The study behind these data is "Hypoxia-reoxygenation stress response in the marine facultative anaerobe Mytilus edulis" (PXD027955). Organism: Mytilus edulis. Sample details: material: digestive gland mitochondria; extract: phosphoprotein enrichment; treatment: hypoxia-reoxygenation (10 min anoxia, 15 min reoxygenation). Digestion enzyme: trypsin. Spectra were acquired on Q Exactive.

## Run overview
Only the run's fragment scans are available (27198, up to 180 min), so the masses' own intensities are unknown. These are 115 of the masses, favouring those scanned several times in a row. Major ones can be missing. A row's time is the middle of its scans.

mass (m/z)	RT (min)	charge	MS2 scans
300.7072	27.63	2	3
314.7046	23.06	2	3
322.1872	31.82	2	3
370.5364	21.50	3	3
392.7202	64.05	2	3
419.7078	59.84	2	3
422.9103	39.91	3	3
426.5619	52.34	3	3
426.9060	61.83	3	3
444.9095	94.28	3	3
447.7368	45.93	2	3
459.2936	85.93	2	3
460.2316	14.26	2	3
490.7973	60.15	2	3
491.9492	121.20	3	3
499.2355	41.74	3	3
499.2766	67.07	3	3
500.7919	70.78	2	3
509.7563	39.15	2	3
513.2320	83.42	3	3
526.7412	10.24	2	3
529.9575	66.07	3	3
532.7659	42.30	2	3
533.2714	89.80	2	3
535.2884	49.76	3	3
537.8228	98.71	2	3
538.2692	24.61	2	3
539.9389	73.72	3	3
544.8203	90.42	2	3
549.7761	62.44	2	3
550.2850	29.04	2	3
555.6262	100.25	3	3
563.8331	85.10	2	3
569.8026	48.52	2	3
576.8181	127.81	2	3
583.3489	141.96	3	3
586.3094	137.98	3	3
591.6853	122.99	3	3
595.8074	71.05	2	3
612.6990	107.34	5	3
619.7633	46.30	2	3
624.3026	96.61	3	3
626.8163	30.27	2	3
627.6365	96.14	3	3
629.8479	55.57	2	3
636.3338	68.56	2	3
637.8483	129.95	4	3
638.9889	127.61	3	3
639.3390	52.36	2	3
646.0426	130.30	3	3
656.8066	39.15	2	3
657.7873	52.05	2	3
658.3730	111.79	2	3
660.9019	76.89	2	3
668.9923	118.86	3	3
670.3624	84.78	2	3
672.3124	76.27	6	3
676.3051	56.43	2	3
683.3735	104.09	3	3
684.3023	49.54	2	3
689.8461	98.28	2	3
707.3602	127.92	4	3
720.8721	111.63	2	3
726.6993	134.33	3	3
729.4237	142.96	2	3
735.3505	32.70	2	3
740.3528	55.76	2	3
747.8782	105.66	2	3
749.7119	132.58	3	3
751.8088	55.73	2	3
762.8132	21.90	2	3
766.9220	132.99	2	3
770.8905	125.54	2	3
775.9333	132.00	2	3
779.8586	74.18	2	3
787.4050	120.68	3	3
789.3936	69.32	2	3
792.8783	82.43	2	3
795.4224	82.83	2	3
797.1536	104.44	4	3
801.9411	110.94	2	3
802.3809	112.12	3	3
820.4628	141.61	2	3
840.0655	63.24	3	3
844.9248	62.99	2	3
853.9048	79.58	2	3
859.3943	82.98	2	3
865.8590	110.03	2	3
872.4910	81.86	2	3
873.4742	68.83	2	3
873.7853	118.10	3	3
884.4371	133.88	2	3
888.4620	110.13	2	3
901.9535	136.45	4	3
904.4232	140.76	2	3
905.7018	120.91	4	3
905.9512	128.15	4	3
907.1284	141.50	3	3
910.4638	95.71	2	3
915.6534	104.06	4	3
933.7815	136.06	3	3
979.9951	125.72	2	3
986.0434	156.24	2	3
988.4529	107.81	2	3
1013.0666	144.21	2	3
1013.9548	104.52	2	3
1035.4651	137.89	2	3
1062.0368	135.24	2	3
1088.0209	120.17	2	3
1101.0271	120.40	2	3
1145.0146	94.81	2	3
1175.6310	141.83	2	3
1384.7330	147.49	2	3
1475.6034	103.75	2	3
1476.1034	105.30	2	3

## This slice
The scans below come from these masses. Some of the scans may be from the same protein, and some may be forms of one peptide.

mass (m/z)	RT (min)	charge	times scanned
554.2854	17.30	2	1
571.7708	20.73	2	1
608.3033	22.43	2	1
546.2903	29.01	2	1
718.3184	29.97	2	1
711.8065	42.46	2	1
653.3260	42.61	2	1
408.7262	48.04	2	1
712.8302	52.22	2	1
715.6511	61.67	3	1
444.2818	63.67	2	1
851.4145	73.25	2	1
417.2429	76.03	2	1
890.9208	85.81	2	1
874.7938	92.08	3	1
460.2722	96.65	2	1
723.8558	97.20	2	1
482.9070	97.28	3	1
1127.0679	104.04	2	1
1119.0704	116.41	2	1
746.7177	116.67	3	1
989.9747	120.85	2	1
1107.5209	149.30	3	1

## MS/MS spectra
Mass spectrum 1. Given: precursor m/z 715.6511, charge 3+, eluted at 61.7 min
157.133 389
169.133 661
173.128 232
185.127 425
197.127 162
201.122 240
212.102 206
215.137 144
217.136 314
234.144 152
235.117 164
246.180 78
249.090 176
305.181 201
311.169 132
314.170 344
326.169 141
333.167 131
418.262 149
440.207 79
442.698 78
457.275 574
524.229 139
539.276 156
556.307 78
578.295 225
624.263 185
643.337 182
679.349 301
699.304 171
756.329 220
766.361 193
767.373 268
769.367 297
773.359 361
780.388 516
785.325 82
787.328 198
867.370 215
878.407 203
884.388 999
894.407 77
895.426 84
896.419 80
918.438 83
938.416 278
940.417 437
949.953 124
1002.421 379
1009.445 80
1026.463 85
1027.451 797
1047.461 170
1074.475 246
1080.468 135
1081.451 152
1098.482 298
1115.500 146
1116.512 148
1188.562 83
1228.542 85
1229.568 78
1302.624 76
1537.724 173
Best hit: VPVENC(+57.02)GQYASC(+57.02)TTC(+57.02)LASK (98%)
Protein: PLXNA (MEDL_46096, A0A8S3TIR9)
Identified fragments: y2 = 234.14; y3 = 305.18; y4 = 418.26; y5 = 578.30; y6 = 679.35; y7 = 780.39; y8 = 940.42; y9 = 1027.45; y10 = 1098.48; b2 = 197.13; b5 = 539.28; b6 = 699.30; b7 = 756.33; b8 = 884.39; b9 = 1047.46; y4-NH3^2 = 201.12; y9-H2O = 1009.45; y10-H2O = 1080.47; y10-NH3 = 1081.45; b8-NH3 = 867.37; a2 = 169.13; internal LA-CO = 157.13; internal LA = 185.13; internal PVE = 326.17

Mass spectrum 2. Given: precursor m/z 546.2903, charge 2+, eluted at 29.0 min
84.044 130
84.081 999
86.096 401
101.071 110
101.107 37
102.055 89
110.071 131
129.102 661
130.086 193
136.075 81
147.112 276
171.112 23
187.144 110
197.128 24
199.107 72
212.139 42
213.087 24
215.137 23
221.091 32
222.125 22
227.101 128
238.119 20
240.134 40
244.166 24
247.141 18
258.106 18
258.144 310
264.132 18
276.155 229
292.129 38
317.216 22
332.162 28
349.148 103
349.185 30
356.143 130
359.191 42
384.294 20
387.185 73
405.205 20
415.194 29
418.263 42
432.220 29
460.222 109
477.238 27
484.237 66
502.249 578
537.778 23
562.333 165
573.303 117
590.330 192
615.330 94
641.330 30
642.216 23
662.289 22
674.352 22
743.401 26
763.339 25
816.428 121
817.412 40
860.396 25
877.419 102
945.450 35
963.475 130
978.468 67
Best hit: KGYQIPEEK (99%)
Protein: Oxaloacetate tautomerase FAHD1, mitochondrial (MEDL_37561, A0A8S3T1B3)
Identified fragments: y1 = 147.11; y2 = 276.16; y3 = 405.21; y4 = 502.25; y5 = 615.33; y6 = 743.40; y8 = 963.48; b3 = 349.19; b4 = 477.24; b5 = 590.33; b7 = 816.43; b8 = 945.45; y1-H2O = 129.10; y1-NH3 = 130.09; y2-H2O = 258.14; y3-H2O = 387.19; y4-H2O = 484.24; b3-NH3 = 332.16; b4-NH3 = 460.22; b5-NH3 = 573.30; a1 = 101.11; a5 = 562.33; p-NH3^2 = 537.78; internal PE-CO = 199.11; internal GY = 221.09; internal PE = 227.10; internal YQ-CO = 264.13; internal YQ = 292.13; internal GYQ = 349.15; internal PEE = 356.14; imm. E-H2O = 84.04; imm. K-NH3 = 84.08; imm. L/I = 86.10; imm. Q = 101.07; imm. E = 102.06; imm. Y = 136.08

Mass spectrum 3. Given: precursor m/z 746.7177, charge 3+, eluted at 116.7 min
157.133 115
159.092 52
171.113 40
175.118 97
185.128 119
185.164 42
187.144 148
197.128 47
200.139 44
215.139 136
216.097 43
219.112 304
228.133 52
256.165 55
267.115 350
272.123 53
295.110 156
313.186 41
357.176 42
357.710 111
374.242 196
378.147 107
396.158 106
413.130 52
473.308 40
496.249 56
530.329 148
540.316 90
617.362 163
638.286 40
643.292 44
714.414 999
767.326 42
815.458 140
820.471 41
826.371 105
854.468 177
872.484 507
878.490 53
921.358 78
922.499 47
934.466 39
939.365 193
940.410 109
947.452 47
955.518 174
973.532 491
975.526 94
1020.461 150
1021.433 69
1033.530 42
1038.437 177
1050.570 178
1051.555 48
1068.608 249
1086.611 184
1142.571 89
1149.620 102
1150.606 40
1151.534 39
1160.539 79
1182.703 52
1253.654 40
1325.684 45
Best hit: YMTLEEGDVILTGTPSGVGGLK as its M+1 isotope (99%)
Protein: Oxaloacetate tautomerase FAHD1, mitochondrial (MEDL_37561, A0A8S3T1B3)
Identified fragments: y4 = 374.24; y5 = 473.31; y6 = 530.33; y7 = 617.36; y8 = 714.41; y8^2 = 357.71; y9 = 815.46; y10 = 872.48; y11 = 973.53; y12 = 1086.61; b2 = 295.11; b3 = 396.16; b5 = 638.29; b6 = 767.33; b8 = 939.37; b9 = 1038.44; b10 = 1151.53; y10-H2O = 854.47; y11-H2O = 955.52; y12-H2O = 1068.61; b3-H2O = 378.15; b8-H2O = 921.36; a2 = 267.12; internal GL = 171.11; internal TL-CO = 187.14; internal TL-H2O = 197.13; internal TL = 215.14; internal GGL = 228.13; internal GDV = 272.12; internal TGTP = 357.18

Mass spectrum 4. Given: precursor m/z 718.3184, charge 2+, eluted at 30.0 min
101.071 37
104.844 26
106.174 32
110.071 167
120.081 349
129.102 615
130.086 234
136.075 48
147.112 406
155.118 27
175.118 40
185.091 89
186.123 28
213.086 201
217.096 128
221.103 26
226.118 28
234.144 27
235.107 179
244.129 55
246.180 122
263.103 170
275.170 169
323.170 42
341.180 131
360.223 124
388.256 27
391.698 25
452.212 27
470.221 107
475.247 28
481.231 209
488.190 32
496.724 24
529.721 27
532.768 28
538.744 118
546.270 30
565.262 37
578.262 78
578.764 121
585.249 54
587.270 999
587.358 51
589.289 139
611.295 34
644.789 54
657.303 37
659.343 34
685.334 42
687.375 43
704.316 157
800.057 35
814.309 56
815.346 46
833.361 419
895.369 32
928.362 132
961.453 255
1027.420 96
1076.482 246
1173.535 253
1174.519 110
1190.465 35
Best hit: FDPDKEDNDNVK (99%)
Protein: PLXNA (MEDL_46096, A0A8S3TIR9)
Identified fragments: y1 = 147.11; y2 = 246.18; y3 = 360.22; y4 = 475.25; y5 = 589.29; y6 = 704.32; y7 = 833.36; y8 = 961.45; y8^2 = 481.23; y9 = 1076.48; y9^2 = 538.74; y10 = 1173.54; y10^2 = 587.27; y11^2 = 644.79; b2 = 263.10; b10 = 1190.47; y1-H2O = 129.10; y1-NH3 = 130.09; y7-H2O = 815.35; y10-H2O^2 = 578.26; a2 = 235.11; internal DP-CO = 185.09; internal DP = 213.09; internal DK = 244.13; internal PDK = 341.18; internal PDKE = 470.22; internal PDKED = 585.25; imm. F = 120.08

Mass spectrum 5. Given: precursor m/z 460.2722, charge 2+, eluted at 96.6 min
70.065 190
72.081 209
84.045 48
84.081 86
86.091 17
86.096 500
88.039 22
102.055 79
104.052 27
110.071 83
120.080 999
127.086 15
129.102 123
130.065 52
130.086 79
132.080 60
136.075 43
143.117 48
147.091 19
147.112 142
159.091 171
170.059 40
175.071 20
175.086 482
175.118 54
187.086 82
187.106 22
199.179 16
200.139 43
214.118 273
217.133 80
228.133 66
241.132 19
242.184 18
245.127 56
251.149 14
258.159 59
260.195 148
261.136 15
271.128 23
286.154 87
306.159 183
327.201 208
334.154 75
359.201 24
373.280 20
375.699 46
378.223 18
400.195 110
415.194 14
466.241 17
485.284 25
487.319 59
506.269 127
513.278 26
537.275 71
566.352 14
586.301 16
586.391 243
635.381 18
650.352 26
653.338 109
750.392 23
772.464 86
Best hit: FWVNIIK (99%)
Protein: PLXNA (MEDL_46096, A0A8S3TIR9)
Identified fragments: y1 = 147.11; y2 = 260.20; y3 = 373.28; y4 = 487.32; y5 = 586.39; y6 = 772.46; b2 = 334.15; y1-H2O = 129.10; y1-NH3 = 130.09; y2-H2O = 242.18; y6-NH3^2 = 378.22; a2 = 306.16; internal NI-CO = 200.14; internal VN = 214.12; internal NI = 228.13; internal WV-CO = 258.16; internal WV = 286.15; internal VNI = 327.20; internal WVN = 400.20; internal WVNI = 513.28; imm. V = 72.08; imm. K-NH3 = 84.08; imm. L/I = 86.10; imm. F = 120.08; imm. W = 159.09

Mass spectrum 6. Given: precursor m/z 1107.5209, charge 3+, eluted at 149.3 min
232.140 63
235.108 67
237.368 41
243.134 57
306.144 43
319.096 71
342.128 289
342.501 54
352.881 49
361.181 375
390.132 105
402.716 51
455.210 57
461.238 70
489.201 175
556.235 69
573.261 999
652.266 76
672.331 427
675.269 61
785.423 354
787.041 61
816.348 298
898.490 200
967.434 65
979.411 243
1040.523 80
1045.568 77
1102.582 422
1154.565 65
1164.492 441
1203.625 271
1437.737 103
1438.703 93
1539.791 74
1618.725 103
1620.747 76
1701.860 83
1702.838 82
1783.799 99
Best hit: AHTDDYLYGQPDEIYTSFTGFLLVPDEGR as its M+1 isotope (99%)
Protein: C1QL (MEDL_53441, A0A8S3UFZ3)
Identified fragments: y2 = 232.14; y3 = 361.18; y5 = 573.26; y6 = 672.33; y7 = 785.42; y8 = 898.49; y9 = 1045.57; y10 = 1102.58; y11 = 1203.63; y13 = 1437.74; y15 = 1701.86; b7 = 816.35; b8 = 979.41; b10 = 1164.49; b14 = 1618.73; y5-NH3 = 556.24; internal SF = 235.11; internal EI = 243.13; internal FTG = 306.14; internal PDE = 342.13; internal PDEI = 455.21

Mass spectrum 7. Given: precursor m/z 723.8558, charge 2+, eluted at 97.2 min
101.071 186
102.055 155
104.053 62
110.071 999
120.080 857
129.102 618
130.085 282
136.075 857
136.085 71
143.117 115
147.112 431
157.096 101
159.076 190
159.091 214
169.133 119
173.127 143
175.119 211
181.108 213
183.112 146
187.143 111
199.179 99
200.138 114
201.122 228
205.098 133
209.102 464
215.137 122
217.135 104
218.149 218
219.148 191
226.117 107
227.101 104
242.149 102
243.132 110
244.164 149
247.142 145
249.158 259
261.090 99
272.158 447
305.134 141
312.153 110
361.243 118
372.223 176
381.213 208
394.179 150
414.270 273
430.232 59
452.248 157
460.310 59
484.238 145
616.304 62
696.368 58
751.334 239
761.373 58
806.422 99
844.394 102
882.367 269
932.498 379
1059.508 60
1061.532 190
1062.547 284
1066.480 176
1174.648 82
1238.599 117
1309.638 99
Best hit: HANAIEDMLAYAK (99%)
Protein: PSMD1 (MEDL_53871, A0A8S3UG90)
Identified fragments: y1 = 147.11; y2 = 218.15; y3 = 381.21; y4 = 452.25; y6 = 696.37; y11 = 1238.60; y12 = 1309.64; b2 = 209.10; b4 = 394.18; b7 = 751.33; b8 = 882.37; b10 = 1066.48; y1-H2O = 129.10; y1-NH3 = 130.09; y2-H2O = 200.14; y2-NH3 = 201.12; b3-H2O = 305.13; a2 = 181.11; internal IE-CO = 215.14; internal IE = 243.13; imm. E = 102.06; imm. M = 104.05; imm. H = 110.07; imm. Y = 136.08

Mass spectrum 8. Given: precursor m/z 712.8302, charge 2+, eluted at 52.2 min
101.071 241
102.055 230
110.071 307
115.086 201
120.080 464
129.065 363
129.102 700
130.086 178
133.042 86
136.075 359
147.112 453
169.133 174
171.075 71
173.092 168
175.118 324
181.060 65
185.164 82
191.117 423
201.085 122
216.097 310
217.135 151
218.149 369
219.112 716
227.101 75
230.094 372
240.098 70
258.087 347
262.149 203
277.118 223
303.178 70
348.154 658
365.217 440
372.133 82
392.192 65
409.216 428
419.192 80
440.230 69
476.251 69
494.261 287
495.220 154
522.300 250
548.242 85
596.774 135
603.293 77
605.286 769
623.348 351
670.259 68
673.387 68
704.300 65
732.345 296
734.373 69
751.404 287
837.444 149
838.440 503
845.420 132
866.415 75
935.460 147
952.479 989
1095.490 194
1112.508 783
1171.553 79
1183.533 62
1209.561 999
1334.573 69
Best hit: TNPC(+57.02)NSQTIFSR (99%)
Protein: PLXNA (MEDL_46096, A0A8S3TIR9)
Identified fragments: y1 = 175.12; y2 = 262.15; y3 = 409.22; y4 = 522.30; y5 = 623.35; y6 = 751.40; y7 = 838.44; y8 = 952.48; y9 = 1112.51; y10 = 1209.56; y10^2 = 605.29; b2 = 216.10; y3-NH3 = 392.19; y6-NH3 = 734.37; y8-NH3 = 935.46; y9-NH3 = 1095.49; y9-NH3^2 = 548.24; y10-NH3^2 = 596.77; internal PC(+57.02)-CO = 230.09; internal PC(+57.02) = 258.09; internal NPC(+57.02) = 372.13; imm. Q = 101.07; imm. F = 120.08; imm. C(cam) = 133.04

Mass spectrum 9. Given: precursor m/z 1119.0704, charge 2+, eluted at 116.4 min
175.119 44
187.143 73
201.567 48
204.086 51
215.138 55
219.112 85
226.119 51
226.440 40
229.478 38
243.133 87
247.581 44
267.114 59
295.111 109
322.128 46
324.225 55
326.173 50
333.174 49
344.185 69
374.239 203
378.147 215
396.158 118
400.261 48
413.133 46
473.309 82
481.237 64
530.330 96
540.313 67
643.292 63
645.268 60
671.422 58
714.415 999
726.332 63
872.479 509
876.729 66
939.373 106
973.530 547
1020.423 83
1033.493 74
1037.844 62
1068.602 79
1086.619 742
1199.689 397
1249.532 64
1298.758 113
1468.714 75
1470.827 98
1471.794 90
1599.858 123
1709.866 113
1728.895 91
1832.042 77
Best hit: YMTLEEGDVILTGTPSGVGGLK (99%)
Protein: Oxaloacetate tautomerase FAHD1, mitochondrial (MEDL_37561, A0A8S3T1B3)
Identified fragments: y4 = 374.24; y5 = 473.31; y6 = 530.33; y8 = 714.42; y10 = 872.48; y11 = 973.53; y12 = 1086.62; y13 = 1199.69; y14 = 1298.76; y16 = 1470.83; y17 = 1599.86; y18 = 1728.90; b2 = 295.11; b3 = 396.16; b8 = 939.37; y12-H2O = 1068.60; b3-H2O = 378.15; b9-H2O = 1020.42; a2 = 267.11; internal TL-CO = 187.14; internal TL = 215.14; internal LE = 243.13

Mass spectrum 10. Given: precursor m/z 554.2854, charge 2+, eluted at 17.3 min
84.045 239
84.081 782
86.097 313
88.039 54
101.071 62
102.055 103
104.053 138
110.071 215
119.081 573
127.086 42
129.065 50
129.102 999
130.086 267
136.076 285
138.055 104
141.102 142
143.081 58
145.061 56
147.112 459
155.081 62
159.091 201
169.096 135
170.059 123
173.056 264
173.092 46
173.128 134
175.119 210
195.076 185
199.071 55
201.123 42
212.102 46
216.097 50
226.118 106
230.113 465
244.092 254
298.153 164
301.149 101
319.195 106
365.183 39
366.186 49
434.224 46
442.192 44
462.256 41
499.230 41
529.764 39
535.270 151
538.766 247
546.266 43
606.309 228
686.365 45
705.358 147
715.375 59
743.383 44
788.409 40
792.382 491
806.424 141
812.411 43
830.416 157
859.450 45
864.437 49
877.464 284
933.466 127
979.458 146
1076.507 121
Best hit: TQATVATDATK as its M+1 isotope (99%)
Protein: PSMD1 (MEDL_53871, A0A8S3UG90)
Identified fragments: y1 = 147.11; y3 = 319.20; y4 = 434.22; y5 = 535.27; y6 = 606.31; y8 = 806.42; y9 = 877.46; b2 = 230.11; b3 = 301.15; y1-H2O = 129.10; y1-NH3 = 130.09; y8-H2O = 788.41; y9-H2O = 859.45; b2-H2O = 212.10; imm. Q-NH3 = 84.05; imm. K-NH3 = 84.08; imm. D = 88.04; imm. Q = 101.07

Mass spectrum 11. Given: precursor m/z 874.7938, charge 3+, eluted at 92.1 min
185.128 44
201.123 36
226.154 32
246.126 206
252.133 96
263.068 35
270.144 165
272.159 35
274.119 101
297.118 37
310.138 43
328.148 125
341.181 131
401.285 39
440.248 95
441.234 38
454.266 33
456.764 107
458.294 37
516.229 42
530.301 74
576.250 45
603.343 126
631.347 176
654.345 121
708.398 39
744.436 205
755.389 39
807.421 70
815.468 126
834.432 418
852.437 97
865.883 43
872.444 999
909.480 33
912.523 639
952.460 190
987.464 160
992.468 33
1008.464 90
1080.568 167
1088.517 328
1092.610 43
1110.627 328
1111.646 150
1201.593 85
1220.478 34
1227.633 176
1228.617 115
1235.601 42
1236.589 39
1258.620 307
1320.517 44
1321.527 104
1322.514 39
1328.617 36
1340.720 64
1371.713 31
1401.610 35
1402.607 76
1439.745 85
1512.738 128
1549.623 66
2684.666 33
Best hit: IASEDIETPKVDVDPTPALTVQQR (90%)
Protein: Uncharacterized protein (MEDL_66464, A0A8S3VBB8)
Identified fragments: y4 = 530.30; y5 = 631.35; y6 = 744.44; y7 = 815.47; y8 = 912.52; y8^2 = 456.76; y10 = 1110.63; y13 = 1439.75; b2 = 185.13; b3 = 272.16; b5 = 516.23; b14 = 1512.74; y10-H2O = 1092.61; y12-NH3^2 = 654.35; internal TPA-H2O = 252.13; internal TPA = 270.14; internal ETP-H2O = 310.14; internal ETP = 328.15; internal PKVD = 440.25; internal IETP = 441.23

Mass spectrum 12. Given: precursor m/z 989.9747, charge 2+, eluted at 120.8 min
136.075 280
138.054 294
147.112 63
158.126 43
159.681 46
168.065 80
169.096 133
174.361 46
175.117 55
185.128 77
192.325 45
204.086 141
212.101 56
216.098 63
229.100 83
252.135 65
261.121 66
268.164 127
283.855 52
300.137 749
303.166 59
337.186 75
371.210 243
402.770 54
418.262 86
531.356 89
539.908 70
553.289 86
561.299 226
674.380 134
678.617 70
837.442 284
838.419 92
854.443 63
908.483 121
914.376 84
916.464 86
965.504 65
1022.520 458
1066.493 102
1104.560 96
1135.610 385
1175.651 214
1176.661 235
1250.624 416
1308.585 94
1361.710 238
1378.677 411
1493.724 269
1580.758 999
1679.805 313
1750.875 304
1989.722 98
Best hit: MPAVSDQDLNAYLAEVSR (99%)
Protein: PLXNA (MEDL_46096, A0A8S3TIR9)
Identified fragments: y1 = 175.12; y5 = 561.30; y6 = 674.38; y7 = 837.44; y8 = 908.48; y9 = 1022.52; y10 = 1135.61; y11 = 1250.62; y12 = 1378.68; y13 = 1493.72; y14 = 1580.76; y15 = 1679.81; y16 = 1750.88; b2 = 229.10; b3 = 300.14; internal PA = 169.10; internal LA = 185.13; internal PAV = 268.16; imm. Y = 136.08

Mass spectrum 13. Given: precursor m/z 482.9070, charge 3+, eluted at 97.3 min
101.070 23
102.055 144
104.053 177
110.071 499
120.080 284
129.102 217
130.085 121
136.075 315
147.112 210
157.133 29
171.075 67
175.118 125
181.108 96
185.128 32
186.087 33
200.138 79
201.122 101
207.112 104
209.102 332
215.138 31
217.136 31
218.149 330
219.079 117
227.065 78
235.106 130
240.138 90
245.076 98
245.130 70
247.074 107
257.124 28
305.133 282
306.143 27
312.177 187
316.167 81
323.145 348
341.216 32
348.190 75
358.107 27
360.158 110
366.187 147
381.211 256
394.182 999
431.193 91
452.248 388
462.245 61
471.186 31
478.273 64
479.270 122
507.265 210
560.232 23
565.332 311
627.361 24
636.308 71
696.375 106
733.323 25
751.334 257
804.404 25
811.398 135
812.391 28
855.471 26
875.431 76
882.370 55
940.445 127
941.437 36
The same neutral mass as scan 7, in a different charge state and at about the same time. Recurring here: scan 7's b4, b7, b8, y1, y2, y3, y4 and y6.
Best hit: HANAIEDMLAYAK (99%)
Protein: PSMD1 (MEDL_53871, A0A8S3UG90)
Identified fragments: y1 = 147.11; y2 = 218.15; y3 = 381.21; y4 = 452.25; y5 = 565.33; y6 = 696.38; y7 = 811.40; y8 = 940.45; b2 = 209.10; b3 = 323.15; b4 = 394.18; b5 = 507.27; b6 = 636.31; b7 = 751.33; b8 = 882.37; y1-H2O = 129.10; y1-NH3 = 130.09; y2-H2O = 200.14; y2-NH3 = 201.12; b3-H2O = 305.13; b5-H2O^2 = 245.13; b7-H2O = 733.32; a2 = 181.11; a4 = 366.19; a5 = 479.27; internal AI-CO = 157.13; internal AI = 185.13; internal AN = 186.09; internal AY-CO = 207.11; internal DM-CO = 219.08; internal ED-H2O = 227.07; internal AY = 235.11; internal ED = 245.08; internal DM = 247.07; internal ANA = 257.12; internal AYA = 306.14; internal MLA = 316.17; internal LAY = 348.19; internal DML = 360.16; internal DMLA = 431.19; imm. E = 102.06; imm. M = 104.05; imm. H = 110.07; imm. Y = 136.08

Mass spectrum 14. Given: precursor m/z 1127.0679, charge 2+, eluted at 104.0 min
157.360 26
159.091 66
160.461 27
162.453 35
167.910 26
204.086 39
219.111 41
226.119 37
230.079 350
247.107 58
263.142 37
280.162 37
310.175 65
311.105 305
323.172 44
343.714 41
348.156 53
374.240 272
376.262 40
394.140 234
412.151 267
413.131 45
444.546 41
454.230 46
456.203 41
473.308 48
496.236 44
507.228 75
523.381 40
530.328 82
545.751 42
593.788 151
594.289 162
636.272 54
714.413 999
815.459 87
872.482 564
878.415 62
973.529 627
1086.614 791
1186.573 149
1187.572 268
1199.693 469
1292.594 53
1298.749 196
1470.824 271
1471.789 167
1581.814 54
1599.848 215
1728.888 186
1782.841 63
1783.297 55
Compared with scan 9, the neutral mass is about 15.99 Da heavier. Shared peaks include scan 9's y10, y11, y12, y13, y14, y16, y17 and y18. Moved by the same mass: that scan's b2 to 311.11, b3 to 412.15.
Best hit: YM(+15.99)TLEEGDVILTGTPSGVGGLK (99%)
Protein: Oxaloacetate tautomerase FAHD1, mitochondrial (MEDL_37561, A0A8S3T1B3)
Identified fragments: y4 = 374.24; y5 = 473.31; y6 = 530.33; y8 = 714.41; y9 = 815.46; y10 = 872.48; y11 = 973.53; y12 = 1086.61; y13 = 1199.69; y14 = 1298.75; y16 = 1470.82; y17 = 1599.85; y18 = 1728.89; b2 = 311.11; b3 = 412.15; b2-CH4SO = 247.11; b3-CH4SO = 348.16; b3-H2O = 394.14; b4-H2O = 507.23; b5-H2O = 636.27

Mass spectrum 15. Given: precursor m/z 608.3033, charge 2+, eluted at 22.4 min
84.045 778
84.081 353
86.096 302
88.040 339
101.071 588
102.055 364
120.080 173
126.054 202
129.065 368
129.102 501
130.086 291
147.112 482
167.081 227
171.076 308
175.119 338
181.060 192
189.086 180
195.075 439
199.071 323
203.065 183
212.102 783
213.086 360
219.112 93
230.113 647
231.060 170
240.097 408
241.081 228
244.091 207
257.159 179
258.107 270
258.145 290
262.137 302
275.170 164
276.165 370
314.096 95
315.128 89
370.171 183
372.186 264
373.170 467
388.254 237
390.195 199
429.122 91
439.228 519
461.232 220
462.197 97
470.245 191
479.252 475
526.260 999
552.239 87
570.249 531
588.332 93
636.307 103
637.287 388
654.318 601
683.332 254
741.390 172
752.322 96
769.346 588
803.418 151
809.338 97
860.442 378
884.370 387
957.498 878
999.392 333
Best hit: QEPGTNAEIQK as its M+1 isotope (99%)
Protein: Glutathione peroxidase (MEDL_57120, A0A8S3UFQ4)
Identified fragments: y1 = 147.11; y2 = 275.17; y3 = 388.25; y5 = 588.33; y7 = 803.42; y8 = 860.44; y9 = 957.50; y9^2 = 479.25; b2 = 258.11; y1-H2O = 129.10; y1-NH3 = 130.09; y2-H2O = 257.16; y2-NH3 = 258.15; y9-H2O^2 = 470.25; b2-H2O = 240.10; b2-NH3 = 241.08; b8-H2O = 809.34; a1 = 101.07; a2 = 230.11; internal NAE = 315.13; internal PGTN = 370.17; internal PGTNAE = 570.25; imm. E-H2O = 84.05; imm. K-NH3 = 84.08; imm. L/I = 86.10; imm. E = 102.06

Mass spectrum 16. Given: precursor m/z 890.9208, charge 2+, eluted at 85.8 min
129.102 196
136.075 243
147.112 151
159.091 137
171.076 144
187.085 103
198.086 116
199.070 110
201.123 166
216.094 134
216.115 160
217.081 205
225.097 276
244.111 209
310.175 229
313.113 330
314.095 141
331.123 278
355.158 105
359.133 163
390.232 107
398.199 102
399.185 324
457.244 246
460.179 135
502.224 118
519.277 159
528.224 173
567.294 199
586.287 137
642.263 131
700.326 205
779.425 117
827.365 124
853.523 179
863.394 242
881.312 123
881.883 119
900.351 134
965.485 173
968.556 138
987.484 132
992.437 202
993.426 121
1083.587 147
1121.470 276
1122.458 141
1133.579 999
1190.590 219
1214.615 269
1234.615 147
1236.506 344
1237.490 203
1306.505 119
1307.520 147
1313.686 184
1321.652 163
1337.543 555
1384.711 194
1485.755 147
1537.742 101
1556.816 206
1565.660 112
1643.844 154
Best hit: GWDTSTPAGEFIEKDK (99%)
Protein: Oxaloacetate tautomerase FAHD1, mitochondrial (MEDL_37561, A0A8S3T1B3)
Identified fragments: y1 = 147.11; y3 = 390.23; y4 = 519.28; y6 = 779.43; y8 = 965.49; y10 = 1133.58; y10^2 = 567.29; y11 = 1234.62; y12 = 1321.65; y14 = 1537.74; b2 = 244.11; b3 = 359.13; b4 = 460.18; y1-H2O = 129.10; a2 = 216.12; internal PAGE = 355.16; internal PAGEF = 502.22; imm. W = 159.09

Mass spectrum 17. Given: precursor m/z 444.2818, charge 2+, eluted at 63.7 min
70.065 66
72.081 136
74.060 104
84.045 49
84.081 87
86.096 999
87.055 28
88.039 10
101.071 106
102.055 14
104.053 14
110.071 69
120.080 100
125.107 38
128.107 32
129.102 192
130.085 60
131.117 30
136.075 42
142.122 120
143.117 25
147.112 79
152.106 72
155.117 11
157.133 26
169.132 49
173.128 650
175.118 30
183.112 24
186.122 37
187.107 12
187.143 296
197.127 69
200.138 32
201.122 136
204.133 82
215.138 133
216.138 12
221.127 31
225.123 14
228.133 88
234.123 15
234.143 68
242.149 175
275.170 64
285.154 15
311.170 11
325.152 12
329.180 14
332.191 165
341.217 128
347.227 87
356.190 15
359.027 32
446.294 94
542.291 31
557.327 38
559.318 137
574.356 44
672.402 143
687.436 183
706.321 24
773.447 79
Best hit: TVLQVLSK (99%)
Protein: PSMD1 (MEDL_53871, A0A8S3UG90)
Identified fragments: y1 = 147.11; y2 = 234.14; y3 = 347.23; y4 = 446.29; y5 = 574.36; y6 = 687.44; b2 = 201.12; y1-H2O = 129.10; y1-NH3 = 130.09; y4-NH3^2 = 215.14; y5-NH3 = 557.33; b2-H2O = 183.11; a1 = 74.06; a2 = 173.13; internal QV-CO = 200.14; internal QV = 228.13; internal LQ = 242.15; internal VLQ = 341.22; imm. V = 72.08; imm. Q-NH3 = 84.05; imm. K-NH3 = 84.08; imm. L/I = 86.10; imm. Q = 101.07
Another precursor seems to contribute: LTLNLGAGK (2+), giving y2 = 204.13; y3 = 275.17; y4 = 332.19; y6 = 559.32; y7 = 672.40; y8 = 773.45

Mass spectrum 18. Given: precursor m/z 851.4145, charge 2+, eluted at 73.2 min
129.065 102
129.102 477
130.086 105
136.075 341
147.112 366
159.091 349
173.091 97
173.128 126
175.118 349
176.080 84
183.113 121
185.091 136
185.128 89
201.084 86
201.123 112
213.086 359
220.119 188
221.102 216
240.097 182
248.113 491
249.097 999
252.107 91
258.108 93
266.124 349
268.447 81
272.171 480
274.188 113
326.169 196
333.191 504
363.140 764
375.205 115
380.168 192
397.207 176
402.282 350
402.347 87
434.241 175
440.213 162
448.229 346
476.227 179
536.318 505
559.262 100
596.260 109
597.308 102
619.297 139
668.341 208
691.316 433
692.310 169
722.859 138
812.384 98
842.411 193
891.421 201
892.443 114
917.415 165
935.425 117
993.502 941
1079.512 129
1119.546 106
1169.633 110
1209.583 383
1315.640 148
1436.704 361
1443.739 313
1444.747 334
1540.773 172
Best hit: QHNITDPEVAYTWK (99%)
Protein: PLXNA (MEDL_46096, A0A8S3TIR9)
Identified fragments: y1 = 147.11; y2 = 333.19; y3 = 434.24; y4 = 597.31; y5 = 668.34; y8 = 993.50; y10 = 1209.58; y12 = 1436.70; b2 = 266.12; b3 = 380.17; b8 = 935.43; y1-H2O = 129.10; y1-NH3 = 130.09; y7-NH3^2 = 440.21; b2-H2O = 248.11; b2-NH3 = 249.10; b3-NH3 = 363.14; b4-NH3 = 476.23; b6-H2O = 691.32; b6-NH3 = 692.31; b8-H2O = 917.42; p-H2O^2 = 842.41; internal DP-CO = 185.09; internal DP = 213.09; internal HN = 252.11; internal PEV = 326.17; internal PEVA = 397.21; imm. Y = 136.08; imm. W = 159.09

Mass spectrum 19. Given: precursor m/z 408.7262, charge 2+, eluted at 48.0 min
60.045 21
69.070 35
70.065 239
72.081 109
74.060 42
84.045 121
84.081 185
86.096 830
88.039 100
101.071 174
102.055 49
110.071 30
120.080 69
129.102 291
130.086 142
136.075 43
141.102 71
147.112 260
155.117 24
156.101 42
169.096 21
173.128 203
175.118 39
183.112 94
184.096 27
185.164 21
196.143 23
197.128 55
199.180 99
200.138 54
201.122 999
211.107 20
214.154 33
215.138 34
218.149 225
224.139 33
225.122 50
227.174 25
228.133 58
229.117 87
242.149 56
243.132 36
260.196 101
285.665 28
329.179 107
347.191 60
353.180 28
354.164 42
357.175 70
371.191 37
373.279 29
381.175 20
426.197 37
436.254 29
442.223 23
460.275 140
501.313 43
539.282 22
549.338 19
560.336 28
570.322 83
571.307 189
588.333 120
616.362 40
Best hit: DLQLEAK (98%)
Protein: Oxaloacetate tautomerase FAHD1, mitochondrial (MEDL_37561, A0A8S3T1B3)
Identified fragments: y1 = 147.11; y2 = 218.15; y3 = 347.19; y4 = 460.28; y5 = 588.33; b2 = 229.12; b3 = 357.18; y1-H2O = 129.10; y1-NH3 = 130.09; y2-H2O = 200.14; y5-H2O = 570.32; y5-NH3 = 571.31; y5-H2O^2 = 285.67; b2-H2O = 211.11; a1 = 88.04; a2 = 201.12; a3 = 329.18; internal LQ-CO = 214.15; internal LE-CO = 215.14; internal LE-H2O = 225.12; internal LQ = 242.15; internal LE = 243.13; internal QLE-H2O = 353.18; internal QLE = 371.19; imm. E-H2O = 84.05; imm. K-NH3 = 84.08; imm. L/I = 86.10; imm. Q = 101.07; imm. E = 102.06

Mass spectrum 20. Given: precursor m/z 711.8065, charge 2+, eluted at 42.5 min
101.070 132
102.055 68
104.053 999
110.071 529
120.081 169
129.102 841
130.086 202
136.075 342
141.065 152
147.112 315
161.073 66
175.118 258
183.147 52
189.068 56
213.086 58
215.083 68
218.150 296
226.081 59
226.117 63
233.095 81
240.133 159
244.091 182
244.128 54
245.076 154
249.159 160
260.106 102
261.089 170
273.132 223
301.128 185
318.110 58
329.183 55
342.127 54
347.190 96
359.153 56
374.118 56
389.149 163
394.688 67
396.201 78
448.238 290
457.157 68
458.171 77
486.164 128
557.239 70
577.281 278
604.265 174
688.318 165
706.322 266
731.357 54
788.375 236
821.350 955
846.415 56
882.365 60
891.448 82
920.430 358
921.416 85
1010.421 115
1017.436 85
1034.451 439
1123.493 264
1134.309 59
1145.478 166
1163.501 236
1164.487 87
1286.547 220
Best hit: AGMENVDEETEAK (99%)
Protein: histone deacetylase (MEDL_27653, A0A8S3RYE1)
Identified fragments: y1 = 147.11; y2 = 218.15; y3 = 347.19; y4 = 448.24; y5 = 577.28; y6 = 706.32; y7 = 821.35; y9 = 1034.45; y10 = 1163.50; b3 = 260.11; b4 = 389.15; y1-H2O = 129.10; y1-NH3 = 130.09; y3-H2O = 329.18; y6-H2O = 688.32; y9-NH3 = 1017.44; b5-NH3 = 486.16; a2 = 101.07; internal GM-CO = 161.07; internal GM = 189.07; internal EN-H2O = 226.08; internal ME-CO = 233.10; internal EN = 244.09; internal DE = 245.08; internal ME = 261.09; internal GME = 318.11; internal DEE = 374.12; imm. E = 102.06; imm. M = 104.05

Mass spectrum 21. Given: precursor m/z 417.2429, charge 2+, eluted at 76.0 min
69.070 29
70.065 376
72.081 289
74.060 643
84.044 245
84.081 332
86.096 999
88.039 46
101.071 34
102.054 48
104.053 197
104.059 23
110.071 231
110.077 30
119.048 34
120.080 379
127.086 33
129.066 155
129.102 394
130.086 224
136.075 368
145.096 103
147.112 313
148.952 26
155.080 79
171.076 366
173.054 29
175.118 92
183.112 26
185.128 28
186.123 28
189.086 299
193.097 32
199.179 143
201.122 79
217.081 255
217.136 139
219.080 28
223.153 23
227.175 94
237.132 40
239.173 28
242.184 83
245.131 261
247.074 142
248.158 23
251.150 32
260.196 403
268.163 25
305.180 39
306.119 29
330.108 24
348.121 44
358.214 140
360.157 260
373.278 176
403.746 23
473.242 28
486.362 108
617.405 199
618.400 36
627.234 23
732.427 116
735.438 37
Best hit: TDMLILK (99%)
Protein: PSMD1 (MEDL_53871, A0A8S3UG90)
Identified fragments: y1 = 147.11; y2 = 260.20; y3 = 373.28; y4 = 486.36; y5 = 617.41; y6 = 732.43; b2 = 217.08; b3 = 348.12; y1-H2O = 129.10; y1-NH3 = 130.09; y2-H2O = 242.18; b3-H2O = 330.11; a1 = 74.06; a2 = 189.09; internal LI-CO = 199.18; internal ML-CO = 217.14; internal DM-CO = 219.08; internal LI = 227.18; internal ML = 245.13; internal DM = 247.07; internal MLI = 358.21; internal DML = 360.16; internal DMLI = 473.24; imm. K-NH3 = 84.08; imm. L/I = 86.10; imm. D = 88.04; imm. M = 104.05

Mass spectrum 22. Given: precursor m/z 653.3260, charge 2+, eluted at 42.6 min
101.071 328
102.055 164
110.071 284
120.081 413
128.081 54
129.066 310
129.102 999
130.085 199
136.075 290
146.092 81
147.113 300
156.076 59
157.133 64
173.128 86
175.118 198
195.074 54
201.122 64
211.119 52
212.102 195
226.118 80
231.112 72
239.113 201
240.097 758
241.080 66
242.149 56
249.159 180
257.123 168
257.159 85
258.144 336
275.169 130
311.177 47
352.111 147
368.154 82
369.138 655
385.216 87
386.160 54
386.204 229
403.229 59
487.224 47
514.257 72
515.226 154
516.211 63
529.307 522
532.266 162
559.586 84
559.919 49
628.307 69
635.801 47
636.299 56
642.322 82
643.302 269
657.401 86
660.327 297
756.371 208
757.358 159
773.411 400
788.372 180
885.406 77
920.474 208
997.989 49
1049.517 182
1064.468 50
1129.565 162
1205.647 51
Best hit: QQEFLQEQQK (99%)
Protein: histone deacetylase (MEDL_27653, A0A8S3RYE1)
Identified fragments: y1 = 147.11; y2 = 275.17; y3 = 403.23; y4 = 532.27; y5 = 660.33; y6 = 773.41; y7 = 920.47; y8 = 1049.52; b2 = 257.12; b3 = 386.16; y1-H2O = 129.10; y1-NH3 = 130.09; y2-H2O = 257.16; y2-NH3 = 258.14; y3-H2O = 385.22; y3-NH3 = 386.20; y4-H2O = 514.26; y5-H2O = 642.32; y5-NH3 = 643.30; b2-H2O = 239.11; b2-NH3 = 240.10; b3-H2O = 368.15; b3-NH3 = 369.14; b4-H2O = 515.23; b4-NH3 = 516.21; b5-H2O = 628.31; b6-H2O = 756.37; b6-NH3 = 757.36; b7-H2O = 885.41; a1 = 101.07; internal LQ = 242.15; imm. E = 102.06; imm. F = 120.08

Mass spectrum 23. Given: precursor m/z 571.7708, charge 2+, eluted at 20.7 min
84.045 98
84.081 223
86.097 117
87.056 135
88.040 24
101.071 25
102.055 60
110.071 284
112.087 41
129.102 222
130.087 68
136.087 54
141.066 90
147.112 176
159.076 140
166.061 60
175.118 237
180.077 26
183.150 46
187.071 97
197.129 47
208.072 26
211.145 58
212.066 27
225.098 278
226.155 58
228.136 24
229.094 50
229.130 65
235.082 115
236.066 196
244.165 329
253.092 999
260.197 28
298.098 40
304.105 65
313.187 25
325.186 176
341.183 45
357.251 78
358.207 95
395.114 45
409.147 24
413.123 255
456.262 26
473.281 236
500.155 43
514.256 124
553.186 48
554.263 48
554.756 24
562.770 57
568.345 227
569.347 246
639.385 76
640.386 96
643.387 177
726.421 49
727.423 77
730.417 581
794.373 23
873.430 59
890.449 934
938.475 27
Best hit: DHC(+57.02)SAVGAVAR (99%)
Protein: PLXNA (MEDL_46096, A0A8S3TIR9)
Identified fragments: y1 = 175.12; y5 = 473.28; y7 = 643.39; y8 = 730.42; y9 = 890.45; y10^2 = 514.26; b2 = 253.09; b3 = 413.12; b4 = 500.16; y2-NH3 = 229.13; y9-NH3 = 873.43; b2-H2O = 235.08; b3-H2O = 395.11; b5-H2O = 553.19; a1 = 88.04; a2 = 225.10; p-H2O^2 = 562.77; internal SA-H2O = 141.07; internal SA = 159.08; internal AVG = 228.14; internal HC(+57.02) = 298.10; imm. H = 110.07; imm. R-NH3 = 112.09

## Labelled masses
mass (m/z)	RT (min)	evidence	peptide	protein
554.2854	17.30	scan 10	TQATVATDATK as its M+1 isotope	PSMD1 (A0A8S3UG90)
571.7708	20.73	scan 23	DHC(+57.02)SAVGAVAR	PLXNA (A0A8S3TIR9)
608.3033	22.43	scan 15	QEPGTNAEIQK as its M+1 isotope	Glutathione peroxidase (A0A8S3UFQ4)
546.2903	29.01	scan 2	KGYQIPEEK	Oxaloacetate tautomerase FAHD1, mitochondrial (A0A8S3T1B3)
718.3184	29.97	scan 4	FDPDKEDNDNVK	PLXNA (A0A8S3TIR9)
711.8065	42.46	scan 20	AGMENVDEETEAK	histone deacetylase (A0A8S3RYE1)
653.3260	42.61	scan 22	QQEFLQEQQK	histone deacetylase (A0A8S3RYE1)
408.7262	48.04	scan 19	DLQLEAK	Oxaloacetate tautomerase FAHD1, mitochondrial (A0A8S3T1B3)
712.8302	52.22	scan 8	TNPC(+57.02)NSQTIFSR	PLXNA (A0A8S3TIR9)
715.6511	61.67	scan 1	VPVENC(+57.02)GQYASC(+57.02)TTC(+57.02)LASK	PLXNA (A0A8S3TIR9)
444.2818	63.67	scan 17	TVLQVLSK	PSMD1 (A0A8S3UG90)
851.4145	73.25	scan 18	QHNITDPEVAYTWK	PLXNA (A0A8S3TIR9)
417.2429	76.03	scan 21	TDMLILK	PSMD1 (A0A8S3UG90)
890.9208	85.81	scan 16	GWDTSTPAGEFIEKDK	Oxaloacetate tautomerase FAHD1, mitochondrial (A0A8S3T1B3)
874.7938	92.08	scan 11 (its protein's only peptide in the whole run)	IASEDIETPKVDVDPTPALTVQQR	Uncharacterized protein (A0A8S3VBB8) (rests on one peptide)
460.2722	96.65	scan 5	FWVNIIK	PLXNA (A0A8S3TIR9)
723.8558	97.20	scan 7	HANAIEDMLAYAK	PSMD1 (A0A8S3UG90)
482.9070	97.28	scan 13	HANAIEDMLAYAK	PSMD1 (A0A8S3UG90)
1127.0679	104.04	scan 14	YM(+15.99)TLEEGDVILTGTPSGVGGLK	Oxaloacetate tautomerase FAHD1, mitochondrial (A0A8S3T1B3)
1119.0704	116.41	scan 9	YMTLEEGDVILTGTPSGVGGLK	Oxaloacetate tautomerase FAHD1, mitochondrial (A0A8S3T1B3)
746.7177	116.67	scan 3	YMTLEEGDVILTGTPSGVGGLK as its M+1 isotope	Oxaloacetate tautomerase FAHD1, mitochondrial (A0A8S3T1B3)
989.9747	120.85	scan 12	MPAVSDQDLNAYLAEVSR	PLXNA (A0A8S3TIR9)
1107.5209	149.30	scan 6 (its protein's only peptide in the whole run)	AHTDDYLYGQPDEIYTSFTGFLLVPDEGR as its M+1 isotope	C1QL (A0A8S3UFZ3) (rests on one peptide)

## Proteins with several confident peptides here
- Scans 1, 4, 5, 8, 12, 18 and 23: 7 peptides of PLXNA (MEDL_46096, A0A8S3TIR9). These scans cover residues 492-510, 673-684, 857-867, 1115-1126, 1592-1605, 1613-1619 and 1688-1705 of its 1743 residues.
- Scans 2, 3, 9, 14, 16 and 19: 4 peptides of Oxaloacetate tautomerase FAHD1, mitochondrial (MEDL_37561, A0A8S3T1B3). These scans cover residues 77-85, 103-109, 120-135 and 175-196 of its 218 residues.
- Scans 7, 10, 13, 17 and 21: 4 peptides of PSMD1 (MEDL_53871, A0A8S3UG90). These scans cover residues 197-204, 302-312, 364-370 and 522-534 of its 985 residues.
- Scans 20 and 22: 2 peptides of histone deacetylase (MEDL_27653, A0A8S3RYE1). These scans cover residues 139-148 and 478-490 of its 680 residues.